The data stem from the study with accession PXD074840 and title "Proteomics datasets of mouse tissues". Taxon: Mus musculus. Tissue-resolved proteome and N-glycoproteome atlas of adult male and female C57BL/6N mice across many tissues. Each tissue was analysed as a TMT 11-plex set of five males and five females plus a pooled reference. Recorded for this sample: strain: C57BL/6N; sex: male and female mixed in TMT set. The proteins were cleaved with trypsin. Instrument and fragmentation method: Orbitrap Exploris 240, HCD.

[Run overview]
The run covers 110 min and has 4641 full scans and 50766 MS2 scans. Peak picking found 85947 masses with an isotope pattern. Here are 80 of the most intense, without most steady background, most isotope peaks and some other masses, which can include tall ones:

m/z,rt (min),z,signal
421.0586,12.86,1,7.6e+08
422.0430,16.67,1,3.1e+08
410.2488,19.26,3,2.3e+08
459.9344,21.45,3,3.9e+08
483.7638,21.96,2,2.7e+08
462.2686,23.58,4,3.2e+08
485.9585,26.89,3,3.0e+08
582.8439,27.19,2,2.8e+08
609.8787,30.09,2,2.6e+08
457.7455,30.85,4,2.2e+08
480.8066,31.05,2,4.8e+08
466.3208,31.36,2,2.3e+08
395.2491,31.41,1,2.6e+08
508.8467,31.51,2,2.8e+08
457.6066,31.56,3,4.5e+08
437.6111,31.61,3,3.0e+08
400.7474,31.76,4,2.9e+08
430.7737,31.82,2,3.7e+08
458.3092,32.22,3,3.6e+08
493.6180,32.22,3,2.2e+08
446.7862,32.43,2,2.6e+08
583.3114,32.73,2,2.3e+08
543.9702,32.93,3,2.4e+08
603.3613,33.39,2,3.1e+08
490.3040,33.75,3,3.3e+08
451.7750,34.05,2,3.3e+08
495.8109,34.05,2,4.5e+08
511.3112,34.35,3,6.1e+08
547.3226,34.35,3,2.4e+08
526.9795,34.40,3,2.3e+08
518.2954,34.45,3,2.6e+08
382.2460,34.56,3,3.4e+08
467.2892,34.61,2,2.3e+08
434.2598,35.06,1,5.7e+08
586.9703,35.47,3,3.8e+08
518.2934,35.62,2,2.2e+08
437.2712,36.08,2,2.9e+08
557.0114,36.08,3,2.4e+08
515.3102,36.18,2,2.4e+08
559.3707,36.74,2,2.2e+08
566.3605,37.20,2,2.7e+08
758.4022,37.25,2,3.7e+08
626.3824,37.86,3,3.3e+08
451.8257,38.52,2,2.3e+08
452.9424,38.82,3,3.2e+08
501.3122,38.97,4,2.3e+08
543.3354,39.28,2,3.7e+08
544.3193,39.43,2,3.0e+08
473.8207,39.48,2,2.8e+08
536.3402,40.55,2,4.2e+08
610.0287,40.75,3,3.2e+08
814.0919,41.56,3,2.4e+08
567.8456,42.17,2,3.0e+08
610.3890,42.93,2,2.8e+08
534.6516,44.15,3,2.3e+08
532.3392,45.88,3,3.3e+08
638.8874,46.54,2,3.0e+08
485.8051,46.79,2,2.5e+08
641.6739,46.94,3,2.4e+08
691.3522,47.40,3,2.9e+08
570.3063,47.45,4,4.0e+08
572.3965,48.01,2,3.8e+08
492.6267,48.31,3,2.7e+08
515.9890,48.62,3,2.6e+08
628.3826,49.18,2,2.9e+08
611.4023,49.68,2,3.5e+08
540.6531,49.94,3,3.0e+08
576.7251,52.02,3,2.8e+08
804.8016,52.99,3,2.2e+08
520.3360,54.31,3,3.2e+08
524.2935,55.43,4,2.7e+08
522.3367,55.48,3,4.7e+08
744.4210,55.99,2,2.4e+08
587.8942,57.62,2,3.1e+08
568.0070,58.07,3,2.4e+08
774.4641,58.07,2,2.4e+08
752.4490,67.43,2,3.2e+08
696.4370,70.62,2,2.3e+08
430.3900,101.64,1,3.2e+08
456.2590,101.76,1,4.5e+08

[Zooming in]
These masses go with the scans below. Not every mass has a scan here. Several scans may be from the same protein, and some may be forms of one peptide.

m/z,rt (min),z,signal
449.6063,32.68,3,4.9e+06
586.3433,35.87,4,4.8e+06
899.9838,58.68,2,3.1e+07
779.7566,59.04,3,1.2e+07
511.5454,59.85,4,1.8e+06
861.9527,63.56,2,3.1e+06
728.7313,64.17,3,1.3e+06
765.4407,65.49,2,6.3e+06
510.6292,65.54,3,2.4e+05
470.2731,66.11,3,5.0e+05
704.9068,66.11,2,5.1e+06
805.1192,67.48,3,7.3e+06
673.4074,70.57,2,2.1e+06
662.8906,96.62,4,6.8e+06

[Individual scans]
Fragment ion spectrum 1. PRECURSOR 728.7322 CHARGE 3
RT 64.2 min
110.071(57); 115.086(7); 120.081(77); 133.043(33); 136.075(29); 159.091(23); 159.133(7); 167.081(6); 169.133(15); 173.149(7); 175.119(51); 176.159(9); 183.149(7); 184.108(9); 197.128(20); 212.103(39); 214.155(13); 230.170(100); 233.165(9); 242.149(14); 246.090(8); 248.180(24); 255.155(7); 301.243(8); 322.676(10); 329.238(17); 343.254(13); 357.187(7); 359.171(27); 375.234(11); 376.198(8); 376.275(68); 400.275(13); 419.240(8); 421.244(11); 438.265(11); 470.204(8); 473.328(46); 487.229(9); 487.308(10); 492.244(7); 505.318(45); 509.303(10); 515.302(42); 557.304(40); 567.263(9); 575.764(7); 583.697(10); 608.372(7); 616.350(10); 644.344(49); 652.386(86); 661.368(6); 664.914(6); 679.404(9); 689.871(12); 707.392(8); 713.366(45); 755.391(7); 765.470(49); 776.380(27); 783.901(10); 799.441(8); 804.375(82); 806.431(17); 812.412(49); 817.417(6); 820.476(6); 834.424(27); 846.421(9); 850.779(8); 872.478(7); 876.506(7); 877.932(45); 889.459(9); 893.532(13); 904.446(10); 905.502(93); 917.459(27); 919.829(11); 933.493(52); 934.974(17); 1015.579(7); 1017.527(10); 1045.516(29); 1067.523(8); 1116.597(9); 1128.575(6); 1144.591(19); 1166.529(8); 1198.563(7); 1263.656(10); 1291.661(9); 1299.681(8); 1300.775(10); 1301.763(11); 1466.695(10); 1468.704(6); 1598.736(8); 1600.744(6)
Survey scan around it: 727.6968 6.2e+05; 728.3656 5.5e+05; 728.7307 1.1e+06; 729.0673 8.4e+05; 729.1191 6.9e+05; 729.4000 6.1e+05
Proposed sequence: YVRPGGGFVPNFQLFEK[TMT6plex] (confidence 0.99)
Explained peaks: 120.081 is immonium F; 136.075 is immonium Y; 212.103 is internal PGG; 230.170 is cleaved tag; 359.171 is internal PNF; 376.275 is y1; 419.240 is b3; 438.265 is y5-H2O^2; 487.229 is internal PNFQ; 487.308 is y2-H2O; 505.318 is y2; 652.386 is y3; 765.470 is y4; 806.431 is y12^2; 834.424 is b8; 876.506 is y5-NH3; 893.532 is y5; 905.502 is a9; 933.493 is b9; 1116.597 is a11; 1144.591 is b11; 1263.656 is a12; 1291.661 is b12

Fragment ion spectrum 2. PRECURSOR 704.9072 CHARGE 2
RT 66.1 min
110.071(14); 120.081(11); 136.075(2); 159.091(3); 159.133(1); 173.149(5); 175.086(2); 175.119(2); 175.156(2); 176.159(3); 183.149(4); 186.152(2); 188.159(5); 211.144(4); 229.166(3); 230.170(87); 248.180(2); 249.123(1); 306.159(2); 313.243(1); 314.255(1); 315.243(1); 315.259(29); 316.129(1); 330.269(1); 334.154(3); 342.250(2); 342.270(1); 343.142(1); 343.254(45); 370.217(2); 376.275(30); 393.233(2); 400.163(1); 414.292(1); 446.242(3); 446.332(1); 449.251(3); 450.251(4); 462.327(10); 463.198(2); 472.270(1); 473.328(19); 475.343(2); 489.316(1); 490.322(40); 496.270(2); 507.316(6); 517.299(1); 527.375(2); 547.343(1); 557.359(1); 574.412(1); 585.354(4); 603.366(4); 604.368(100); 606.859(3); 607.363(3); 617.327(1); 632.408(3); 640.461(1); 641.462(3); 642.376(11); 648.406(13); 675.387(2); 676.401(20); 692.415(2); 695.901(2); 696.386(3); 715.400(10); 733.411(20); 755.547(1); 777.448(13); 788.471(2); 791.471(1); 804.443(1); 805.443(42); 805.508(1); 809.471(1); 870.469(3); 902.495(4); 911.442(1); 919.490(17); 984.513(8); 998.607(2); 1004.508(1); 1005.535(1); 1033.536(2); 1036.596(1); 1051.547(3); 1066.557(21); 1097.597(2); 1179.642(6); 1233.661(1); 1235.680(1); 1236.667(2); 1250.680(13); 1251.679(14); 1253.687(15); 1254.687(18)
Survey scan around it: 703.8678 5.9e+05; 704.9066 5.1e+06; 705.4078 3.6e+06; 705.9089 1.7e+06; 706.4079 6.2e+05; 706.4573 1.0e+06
Proposed sequence: [TMT6plex]-LFWEPMK[TMT6plex] (confidence 0.99)
Explained peaks: 120.081 is immonium F; 159.091 is immonium W; 230.170 is cleaved tag; 306.159 is internal FW-CO; 315.259 is a1; 316.129 is internal WE; 334.154 is internal FW; 343.254 is b1; 376.275 is y1; 462.327 is a2; 463.198 is internal FWE; 490.322 is b2; 507.316 is y2; 604.368 is y3; 648.406 is a3; 676.401 is b3; 695.901 is p-H2O^2; 696.386 is p-NH3^2; 715.400 is y4-H2O; 733.411 is y4; 777.448 is a4; 805.443 is b4; 902.495 is b5; 919.490 is y5; 1005.535 is a6; 1033.536 is b6; 1066.557 is y6

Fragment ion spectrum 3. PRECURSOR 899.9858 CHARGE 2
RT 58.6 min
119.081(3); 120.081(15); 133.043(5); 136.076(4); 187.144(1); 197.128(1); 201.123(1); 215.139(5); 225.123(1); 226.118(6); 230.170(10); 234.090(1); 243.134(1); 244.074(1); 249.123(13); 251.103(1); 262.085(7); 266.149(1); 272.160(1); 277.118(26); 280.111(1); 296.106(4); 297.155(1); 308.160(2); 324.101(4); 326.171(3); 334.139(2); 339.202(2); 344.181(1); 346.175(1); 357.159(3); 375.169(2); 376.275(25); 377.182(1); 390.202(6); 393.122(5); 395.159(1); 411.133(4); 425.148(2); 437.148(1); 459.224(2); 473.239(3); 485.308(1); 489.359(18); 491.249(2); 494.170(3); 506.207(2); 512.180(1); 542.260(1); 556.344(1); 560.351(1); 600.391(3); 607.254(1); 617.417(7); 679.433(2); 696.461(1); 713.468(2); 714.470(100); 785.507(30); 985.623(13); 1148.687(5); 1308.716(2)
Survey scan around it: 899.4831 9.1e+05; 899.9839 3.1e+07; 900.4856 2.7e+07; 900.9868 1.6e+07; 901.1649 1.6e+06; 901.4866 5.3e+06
Proposed sequence: [Acetyl]-SLFTC[Carbamidomethyl]WLLSTTAK[TMT6plex] (confidence 0.60) / anything else (confidence 0.40)
Explained peaks: 120.081 is immonium F; 133.043 is immonium C(cam); 215.139 is a2; 225.123 is b2-H2O; 230.170 is cleaved tag; 243.134 is b2; 376.275 is y1; 390.202 is b3; 473.239 is b4-H2O; 491.249 is b4; 1148.687 is y8; 1308.716 is y9
Further peaks fit a co-eluting peptide: [TMT6plex]-GNDQVRFELTC[Carbamidomethyl]YSLAPQIK[TMT6plex], charge 3, m/z 899.82; its peaks: 489.359 is y2; 617.417 is y3; 714.470 is y4; 785.507 is y5; 985.623 is y7

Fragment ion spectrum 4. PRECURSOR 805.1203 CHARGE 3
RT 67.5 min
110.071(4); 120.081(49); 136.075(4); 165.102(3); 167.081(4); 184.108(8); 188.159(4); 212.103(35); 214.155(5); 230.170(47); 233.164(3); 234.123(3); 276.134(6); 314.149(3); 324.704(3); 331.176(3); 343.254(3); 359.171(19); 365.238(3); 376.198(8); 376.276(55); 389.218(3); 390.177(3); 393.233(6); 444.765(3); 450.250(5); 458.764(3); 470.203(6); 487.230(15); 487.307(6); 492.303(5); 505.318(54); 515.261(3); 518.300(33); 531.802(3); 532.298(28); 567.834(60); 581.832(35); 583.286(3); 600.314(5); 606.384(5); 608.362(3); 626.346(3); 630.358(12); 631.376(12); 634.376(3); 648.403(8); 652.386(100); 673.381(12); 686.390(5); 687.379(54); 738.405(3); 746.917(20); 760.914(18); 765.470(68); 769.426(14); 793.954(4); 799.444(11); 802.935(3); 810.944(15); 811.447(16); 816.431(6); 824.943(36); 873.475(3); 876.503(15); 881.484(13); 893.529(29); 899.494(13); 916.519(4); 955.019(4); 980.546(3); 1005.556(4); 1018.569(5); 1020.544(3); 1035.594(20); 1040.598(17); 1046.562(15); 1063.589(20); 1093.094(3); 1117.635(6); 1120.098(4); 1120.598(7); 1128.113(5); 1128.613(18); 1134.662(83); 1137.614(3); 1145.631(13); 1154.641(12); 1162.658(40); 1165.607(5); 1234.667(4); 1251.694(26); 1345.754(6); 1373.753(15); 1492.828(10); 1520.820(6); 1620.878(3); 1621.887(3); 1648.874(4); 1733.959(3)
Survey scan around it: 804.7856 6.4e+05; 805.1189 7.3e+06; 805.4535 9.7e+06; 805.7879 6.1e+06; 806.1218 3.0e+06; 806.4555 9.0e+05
Relative to scan 1, this peptide measures about 229.16 Da heavier. The peaks in common include that scan's y1, y2, y3, y4 and y5. Shifted by that mass: scan 1's b3 to 648.403, b8 to 1063.589, b9 to 1162.658, b11 to 1373.753, b12 to 1520.820.
Proposed sequence: [TMT6plex]-YVRPGGGFVPNFQLFEK[TMT6plex] (confidence 0.99)
Explained peaks: 120.081 is immonium F; 136.075 is immonium Y; 184.108 is internal PN-CO; 212.103 is internal PN; 230.170 is cleaved tag; 276.134 is internal FQ; 324.704 is b3^2; 359.171 is internal PNF; 365.238 is a1; 376.276 is y1; 389.218 is internal FQL; 390.177 is internal NFQ; 393.233 is b1; 450.250 is b7-NH3^2; 458.764 is b7^2; 487.230 is internal PNFQ; 487.307 is y2-H2O; 492.303 is b2; 505.318 is y2; 515.261 is internal PGGGFV; 532.298 is b8^2; 581.832 is b9^2; 600.314 is internal PNFQL; 626.346 is y8^2; 630.358 is b10^2; 631.376 is b3-NH3; 634.376 is y3-H2O; 648.403 is b3; 652.386 is y3; 687.379 is b11^2; 760.914 is b12^2; 765.470 is y4; 799.444 is p-NH3^3; 816.431 is b13-NH3^2; 824.943 is b13^2; 876.503 is y5-NH3; 881.484 is b14^2; 893.529 is y5; 899.494 is b7-NH3; 916.519 is b7; 955.019 is b15^2; 1035.594 is a8; 1040.598 is y6; 1046.562 is b8-NH3; 1063.589 is b8; 1134.662 is a9; 1137.614 is y7-NH3; 1145.631 is b9-NH3; 1154.641 is y7; 1162.658 is b9; 1234.667 is y8-NH3; 1251.694 is y8; 1345.754 is a11; 1373.753 is b11; 1492.828 is a12; 1520.820 is b12; 1620.878 is a13; 1621.887 is a13 isotope; 1648.874 is b13

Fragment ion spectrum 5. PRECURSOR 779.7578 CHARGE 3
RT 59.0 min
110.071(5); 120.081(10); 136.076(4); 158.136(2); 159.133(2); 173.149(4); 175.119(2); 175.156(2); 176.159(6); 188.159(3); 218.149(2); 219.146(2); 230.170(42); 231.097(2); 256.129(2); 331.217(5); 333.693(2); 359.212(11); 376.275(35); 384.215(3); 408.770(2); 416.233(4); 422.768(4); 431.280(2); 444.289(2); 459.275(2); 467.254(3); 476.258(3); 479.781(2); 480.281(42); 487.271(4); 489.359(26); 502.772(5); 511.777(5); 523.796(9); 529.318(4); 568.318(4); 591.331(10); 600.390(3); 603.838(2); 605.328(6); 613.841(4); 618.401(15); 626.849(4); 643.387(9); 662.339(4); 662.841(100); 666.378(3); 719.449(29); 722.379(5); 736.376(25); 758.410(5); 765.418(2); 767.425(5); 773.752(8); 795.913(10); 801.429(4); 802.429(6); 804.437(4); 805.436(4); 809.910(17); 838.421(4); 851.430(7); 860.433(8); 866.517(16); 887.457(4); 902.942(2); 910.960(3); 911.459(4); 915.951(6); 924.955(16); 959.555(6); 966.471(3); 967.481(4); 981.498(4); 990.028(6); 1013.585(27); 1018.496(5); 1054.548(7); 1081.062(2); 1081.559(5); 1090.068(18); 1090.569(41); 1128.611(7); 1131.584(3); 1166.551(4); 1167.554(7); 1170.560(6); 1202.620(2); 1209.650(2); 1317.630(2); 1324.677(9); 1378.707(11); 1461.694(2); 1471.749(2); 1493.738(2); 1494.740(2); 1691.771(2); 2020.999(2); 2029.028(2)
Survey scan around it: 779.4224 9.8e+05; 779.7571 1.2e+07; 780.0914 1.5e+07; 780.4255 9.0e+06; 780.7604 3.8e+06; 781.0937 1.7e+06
Proposed sequence: [TMT6plex]-EGAK[TMT6plex]DSYDFFTEIK[TMT6plex] (confidence 0.99)
Explained peaks: 120.081 is immonium F; 136.076 is immonium Y; 230.170 is cleaved tag; 231.097 is internal TE; 331.217 is a1; 359.212 is b1; 376.275 is y1; 416.233 is b2; 422.768 is b4^2; 459.275 is a3; 480.281 is b5^2; 487.271 is b3; 489.359 is y2; 523.796 is b6^2; 600.390 is y3-H2O; 605.328 is b7^2; 618.401 is y3; 662.841 is b8^2; 719.449 is y4; 736.376 is b9^2; 773.752 is p-H2O^3; 809.910 is b10^2; 851.430 is b11-H2O^2; 860.433 is b11^2; 866.517 is y5; 915.951 is b12-H2O^2; 924.955 is b12^2; 959.555 is b5; 981.498 is b13^2; 990.028 is y13^2; 1013.585 is y6; 1128.611 is y7; 1209.650 is b7; 1324.677 is b8; 1378.707 is y9; 1471.749 is b9; 1493.738 is y10; 1494.740 is y10 isotope

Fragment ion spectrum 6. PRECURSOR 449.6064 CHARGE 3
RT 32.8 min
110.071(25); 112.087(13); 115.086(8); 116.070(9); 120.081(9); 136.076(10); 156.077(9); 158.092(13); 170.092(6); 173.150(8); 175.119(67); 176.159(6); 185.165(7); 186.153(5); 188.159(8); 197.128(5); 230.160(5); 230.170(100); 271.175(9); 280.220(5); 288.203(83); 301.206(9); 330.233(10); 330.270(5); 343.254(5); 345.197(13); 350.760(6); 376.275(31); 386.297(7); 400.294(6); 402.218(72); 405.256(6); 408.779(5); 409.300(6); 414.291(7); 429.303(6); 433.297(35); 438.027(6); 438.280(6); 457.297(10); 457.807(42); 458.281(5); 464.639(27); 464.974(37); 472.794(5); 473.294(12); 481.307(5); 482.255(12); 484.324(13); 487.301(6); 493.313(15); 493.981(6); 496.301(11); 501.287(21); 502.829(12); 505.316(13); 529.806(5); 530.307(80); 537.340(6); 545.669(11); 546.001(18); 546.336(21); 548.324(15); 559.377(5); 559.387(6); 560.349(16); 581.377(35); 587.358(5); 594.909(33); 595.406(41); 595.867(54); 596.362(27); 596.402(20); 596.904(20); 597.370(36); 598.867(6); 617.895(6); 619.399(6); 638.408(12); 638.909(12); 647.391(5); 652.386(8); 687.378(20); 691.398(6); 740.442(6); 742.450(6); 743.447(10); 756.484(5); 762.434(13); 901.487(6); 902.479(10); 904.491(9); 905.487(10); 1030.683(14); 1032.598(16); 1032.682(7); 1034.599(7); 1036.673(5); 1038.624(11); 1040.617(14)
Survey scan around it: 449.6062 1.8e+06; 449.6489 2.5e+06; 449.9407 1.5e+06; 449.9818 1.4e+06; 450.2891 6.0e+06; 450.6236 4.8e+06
Proposed sequence: [TMT6plex]-DLEK[TMT6plex]DIR (confidence 0.65) / anything else (confidence 0.35)
Explained peaks: 112.087 is immonium R-NH3; 158.092 is y1-NH3; 175.119 is y1; 230.170 is cleaved tag; 271.175 is y2-NH3; 288.203 is y2; 345.197 is b1; 458.281 is b2; 472.794 is b4^2; 530.307 is b5^2

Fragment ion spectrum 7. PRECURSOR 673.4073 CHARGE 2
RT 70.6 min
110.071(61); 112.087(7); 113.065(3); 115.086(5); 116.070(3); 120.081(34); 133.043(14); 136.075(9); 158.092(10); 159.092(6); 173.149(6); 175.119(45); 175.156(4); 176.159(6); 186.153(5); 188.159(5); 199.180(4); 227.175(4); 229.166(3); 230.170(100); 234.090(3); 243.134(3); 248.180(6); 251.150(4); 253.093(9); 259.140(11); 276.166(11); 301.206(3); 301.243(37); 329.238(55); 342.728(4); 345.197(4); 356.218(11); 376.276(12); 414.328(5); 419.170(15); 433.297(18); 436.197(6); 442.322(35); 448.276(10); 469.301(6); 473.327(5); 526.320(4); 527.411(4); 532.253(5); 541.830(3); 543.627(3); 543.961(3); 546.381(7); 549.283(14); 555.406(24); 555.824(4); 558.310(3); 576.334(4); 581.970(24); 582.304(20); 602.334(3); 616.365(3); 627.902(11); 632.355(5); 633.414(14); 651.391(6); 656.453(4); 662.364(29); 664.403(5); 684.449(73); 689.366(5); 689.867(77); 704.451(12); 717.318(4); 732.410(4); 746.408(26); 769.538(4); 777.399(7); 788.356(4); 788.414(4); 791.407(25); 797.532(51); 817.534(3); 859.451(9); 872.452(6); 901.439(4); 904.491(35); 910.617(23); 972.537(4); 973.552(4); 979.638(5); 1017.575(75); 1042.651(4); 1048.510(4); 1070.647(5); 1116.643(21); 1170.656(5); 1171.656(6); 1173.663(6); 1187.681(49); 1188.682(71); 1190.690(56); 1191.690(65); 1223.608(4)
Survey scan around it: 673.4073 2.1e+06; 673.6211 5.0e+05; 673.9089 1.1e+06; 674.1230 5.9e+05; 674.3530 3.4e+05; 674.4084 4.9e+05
Proposed sequence: [TMT6plex]-VLIEILC[Carbamidomethyl]TR (confidence 0.99)
Explained peaks: 112.087 is immonium R-NH3; 133.043 is immonium C(cam); 158.092 is y1-NH3; 175.119 is y1; 230.170 is cleaved tag; 259.140 is y2-NH3; 276.166 is y2; 301.243 is a1; 329.238 is b1; 356.218 is internal LIE; 414.328 is a2; 419.170 is y3-NH3; 436.197 is y3; 442.322 is b2; 469.301 is internal LIEI; 527.411 is a3; 532.253 is y4-NH3; 549.283 is y4; 555.406 is b3; 656.453 is a4; 662.364 is y5; 664.403 is p-H2O^2; 684.449 is b4; 769.538 is a5; 791.407 is y6; 797.532 is b5; 904.491 is y7; 910.617 is b6; 1017.575 is y8; 1042.651 is a7; 1070.647 is b7

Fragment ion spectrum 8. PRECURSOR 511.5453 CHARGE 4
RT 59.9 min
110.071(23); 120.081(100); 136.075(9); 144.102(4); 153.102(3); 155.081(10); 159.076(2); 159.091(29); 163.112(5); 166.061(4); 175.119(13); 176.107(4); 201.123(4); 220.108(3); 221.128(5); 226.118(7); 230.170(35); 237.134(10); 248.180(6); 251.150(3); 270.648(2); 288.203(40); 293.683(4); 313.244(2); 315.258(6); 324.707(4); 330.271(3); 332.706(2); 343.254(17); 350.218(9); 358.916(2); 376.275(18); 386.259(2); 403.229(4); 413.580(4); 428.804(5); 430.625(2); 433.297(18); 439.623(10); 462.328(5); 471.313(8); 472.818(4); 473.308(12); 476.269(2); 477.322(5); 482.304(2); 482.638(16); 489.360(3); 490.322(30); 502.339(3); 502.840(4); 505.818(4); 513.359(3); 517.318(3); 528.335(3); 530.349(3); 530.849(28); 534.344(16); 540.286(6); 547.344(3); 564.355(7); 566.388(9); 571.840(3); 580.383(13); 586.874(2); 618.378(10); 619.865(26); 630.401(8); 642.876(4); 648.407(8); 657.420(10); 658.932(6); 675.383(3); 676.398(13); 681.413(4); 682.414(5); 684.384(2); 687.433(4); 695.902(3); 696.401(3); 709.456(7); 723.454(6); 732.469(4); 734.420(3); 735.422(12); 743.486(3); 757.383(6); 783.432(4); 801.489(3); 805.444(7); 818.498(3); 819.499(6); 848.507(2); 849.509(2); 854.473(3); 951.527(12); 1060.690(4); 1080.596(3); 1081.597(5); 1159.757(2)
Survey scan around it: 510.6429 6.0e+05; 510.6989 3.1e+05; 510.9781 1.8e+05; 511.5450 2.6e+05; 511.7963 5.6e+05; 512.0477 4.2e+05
Compared with scan 2, this peptide measures about 634.35 Da heavier. Shared peaks include scan 2's b1, b2, b3 and b4.
Proposed sequence: [TMT6plex]-LFWEPMK[TMT6plex]IHDIR (confidence 0.99)
Explained peaks: 110.071 is immonium H; 120.081 is immonium F; 159.091 is immonium W; 175.119 is y1; 230.170 is cleaved tag; 251.150 is internal IH; 270.648 is y4^2; 288.203 is y2; 315.258 is a1; 343.254 is b1; 403.229 is y3; 413.580 is y8^3; 462.328 is a2; 490.322 is b2; 505.818 is y6^2; 540.286 is y4; 619.865 is y8^2; 648.407 is a3; 675.383 is y9-H2O^2; 676.398 is b3; 684.384 is y9^2; 695.902 is b7^2; 696.401 is b7^2 isotope; 805.444 is b4; 951.527 is internal PMK[TMT6plex]IHD

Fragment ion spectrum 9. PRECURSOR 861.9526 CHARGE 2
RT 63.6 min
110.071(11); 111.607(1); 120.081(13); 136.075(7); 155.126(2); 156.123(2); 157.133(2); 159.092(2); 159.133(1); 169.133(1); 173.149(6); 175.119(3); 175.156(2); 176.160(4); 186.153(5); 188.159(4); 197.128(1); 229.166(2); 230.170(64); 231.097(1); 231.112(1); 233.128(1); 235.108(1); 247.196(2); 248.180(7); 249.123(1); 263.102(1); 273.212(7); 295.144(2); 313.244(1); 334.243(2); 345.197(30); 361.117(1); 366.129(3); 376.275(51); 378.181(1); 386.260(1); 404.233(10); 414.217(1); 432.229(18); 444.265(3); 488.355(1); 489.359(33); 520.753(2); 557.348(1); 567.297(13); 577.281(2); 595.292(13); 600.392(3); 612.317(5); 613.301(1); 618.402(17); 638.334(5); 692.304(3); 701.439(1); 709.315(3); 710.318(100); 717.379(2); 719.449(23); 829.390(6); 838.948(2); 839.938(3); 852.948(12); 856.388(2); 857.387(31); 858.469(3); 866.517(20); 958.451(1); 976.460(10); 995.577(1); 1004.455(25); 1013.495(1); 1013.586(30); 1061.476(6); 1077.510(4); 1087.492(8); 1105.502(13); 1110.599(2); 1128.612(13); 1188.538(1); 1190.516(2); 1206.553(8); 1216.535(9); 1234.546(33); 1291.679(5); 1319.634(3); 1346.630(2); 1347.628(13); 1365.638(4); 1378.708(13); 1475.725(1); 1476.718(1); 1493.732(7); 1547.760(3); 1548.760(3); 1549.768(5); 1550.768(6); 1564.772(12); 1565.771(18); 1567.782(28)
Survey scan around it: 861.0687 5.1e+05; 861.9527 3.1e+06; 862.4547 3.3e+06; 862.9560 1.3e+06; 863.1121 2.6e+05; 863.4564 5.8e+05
Against scan 5, the neutral mass is about 614.36 Da lighter. The peaks in common include scan 5's y1, y2, y3, y4, y5, y6, y7 and y9. Moved by the same mass: scan 5's b5 to 345.197 (b1 here), b7 to 595.292 (b3 here), b8 to 710.318 (b4 here), b9 to 857.387 (b5 here).
Proposed sequence: [TMT6plex]-DSYDFFTEIK[TMT6plex] (confidence 0.99)
Explained peaks: 120.081 is immonium F; 136.075 is immonium Y; 230.170 is cleaved tag; 231.097 is internal TE; 231.112 is internal FT-H2O; 235.108 is internal DF-CO; 249.123 is internal FT; 263.102 is internal DF; 295.144 is internal FF; 345.197 is b1; 366.129 is internal SYD; 376.275 is y1; 404.233 is a2; 414.217 is b2-H2O; 432.229 is b2; 489.359 is y2; 567.297 is a3; 577.281 is b3-H2O; 595.292 is b3; 600.392 is y3-H2O; 618.402 is y3; 692.304 is b4-H2O; 701.439 is y4-H2O; 710.318 is b4; 719.449 is y4; 829.390 is a5; 852.948 is p-H2O^2; 857.387 is b5; 866.517 is y5; 976.460 is a6; 995.577 is y6-H2O; 1004.455 is b6; 1013.586 is y6; 1077.510 is a7; 1087.492 is b7-H2O; 1105.502 is b7; 1110.599 is y7-H2O; 1128.612 is y7; 1206.553 is a8; 1216.535 is b8-H2O; 1234.546 is b8; 1291.679 is y8; 1319.634 is a9; 1347.628 is b9; 1378.708 is y9

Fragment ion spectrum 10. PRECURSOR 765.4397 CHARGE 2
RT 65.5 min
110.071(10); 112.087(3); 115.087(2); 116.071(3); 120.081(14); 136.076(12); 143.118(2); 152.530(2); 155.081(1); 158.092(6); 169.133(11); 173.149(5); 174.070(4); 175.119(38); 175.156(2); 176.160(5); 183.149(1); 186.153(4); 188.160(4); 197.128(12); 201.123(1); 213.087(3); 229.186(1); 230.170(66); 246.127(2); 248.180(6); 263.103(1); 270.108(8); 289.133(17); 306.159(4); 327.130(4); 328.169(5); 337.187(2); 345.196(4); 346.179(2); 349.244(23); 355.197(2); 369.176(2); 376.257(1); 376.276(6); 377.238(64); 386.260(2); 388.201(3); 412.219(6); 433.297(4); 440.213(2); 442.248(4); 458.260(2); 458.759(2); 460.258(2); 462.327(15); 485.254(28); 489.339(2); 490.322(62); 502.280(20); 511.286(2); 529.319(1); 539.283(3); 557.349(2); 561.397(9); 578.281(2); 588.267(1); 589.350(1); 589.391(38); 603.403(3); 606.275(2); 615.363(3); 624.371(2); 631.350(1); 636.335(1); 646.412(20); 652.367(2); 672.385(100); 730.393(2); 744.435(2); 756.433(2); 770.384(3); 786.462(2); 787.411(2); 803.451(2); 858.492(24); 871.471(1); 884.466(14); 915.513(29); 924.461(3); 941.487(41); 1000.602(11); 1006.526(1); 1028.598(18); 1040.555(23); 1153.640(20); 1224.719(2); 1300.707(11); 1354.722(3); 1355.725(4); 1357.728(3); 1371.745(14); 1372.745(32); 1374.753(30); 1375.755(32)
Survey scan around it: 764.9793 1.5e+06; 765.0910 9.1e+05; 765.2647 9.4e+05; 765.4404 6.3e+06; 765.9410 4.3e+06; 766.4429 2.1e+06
Proposed sequence: [TMT6plex]-FLVGPDGIPVMR (confidence 0.99)
Explained peaks: 112.087 is immonium R-NH3; 120.081 is immonium F; 155.081 is internal GP; 158.092 is y1-NH3; 169.133 is internal PV-CO; 175.119 is y1; 197.128 is internal PV; 213.087 is internal PD; 230.170 is cleaved tag; 270.108 is internal GPD; 289.133 is y2-NH3; 306.159 is y2; 327.130 is internal GPDG; 328.169 is internal PVM; 349.244 is a1; 369.176 is internal VGPD; 377.238 is b1; 388.201 is y3-NH3; 462.327 is a2; 485.254 is y4-NH3; 490.322 is b2; 502.280 is y4; 561.397 is a3; 589.391 is b3; 615.363 is y5; 646.412 is b4; 672.385 is y6; 756.433 is p-H2O^2; 770.384 is y7-NH3; 787.411 is y7; 858.492 is b6; 884.466 is y8; 915.513 is b7; 924.461 is y9-NH3; 941.487 is y9; 1000.602 is a8; 1028.598 is b8; 1040.555 is y10; 1153.640 is y11; 1224.719 is b10

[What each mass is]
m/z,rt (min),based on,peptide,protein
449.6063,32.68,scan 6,[TMT6plex]-DLEK[TMT6plex]DIR (uncertain),"Anxa7, if the peptide is right"
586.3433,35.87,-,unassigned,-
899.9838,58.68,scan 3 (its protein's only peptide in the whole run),[Acetyl]-SLFTC[Carbamidomethyl]WLLSTTAK[TMT6plex] (uncertain),"Psg20, if the peptide is right (rests on one peptide)"
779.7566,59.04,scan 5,[TMT6plex]-EGAK[TMT6plex]DSYDFFTEIK[TMT6plex],Aldh8a1
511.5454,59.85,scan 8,[TMT6plex]-LFWEPMK[TMT6plex]IHDIR,Gpx3
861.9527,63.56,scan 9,[TMT6plex]-DSYDFFTEIK[TMT6plex],Aldh8a1
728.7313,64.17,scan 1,YVRPGGGFVPNFQLFEK[TMT6plex],Gpx3
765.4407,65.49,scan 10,[TMT6plex]-FLVGPDGIPVMR,Gpx3 (or a close relative)
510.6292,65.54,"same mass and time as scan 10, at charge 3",[TMT6plex]-FLVGPDGIPVMR,Gpx3 (or a close relative)
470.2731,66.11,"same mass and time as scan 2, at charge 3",[TMT6plex]-LFWEPMK[TMT6plex],Gpx3
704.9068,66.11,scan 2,[TMT6plex]-LFWEPMK[TMT6plex],Gpx3
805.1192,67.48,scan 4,[TMT6plex]-YVRPGGGFVPNFQLFEK[TMT6plex],Gpx3
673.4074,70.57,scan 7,[TMT6plex]-VLIEILC[Carbamidomethyl]TR,Anxa7
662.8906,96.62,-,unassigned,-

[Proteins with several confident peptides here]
- Scans 1, 2, 4, 8 and 10: 4 peptides of Glutathione peroxidase 3 (Gpx3, P46412). These scans cover residues 121-137, 169-180 and 186-197 of its 226 residues. 1 of the peptides could also come from a close relative.
- Scans 5 and 9: 2 peptides of 2-aminomuconic semialdehyde dehydrogenase (Aldh8a1, Q8BH00). These scans cover residues 468-481 of its 487 residues.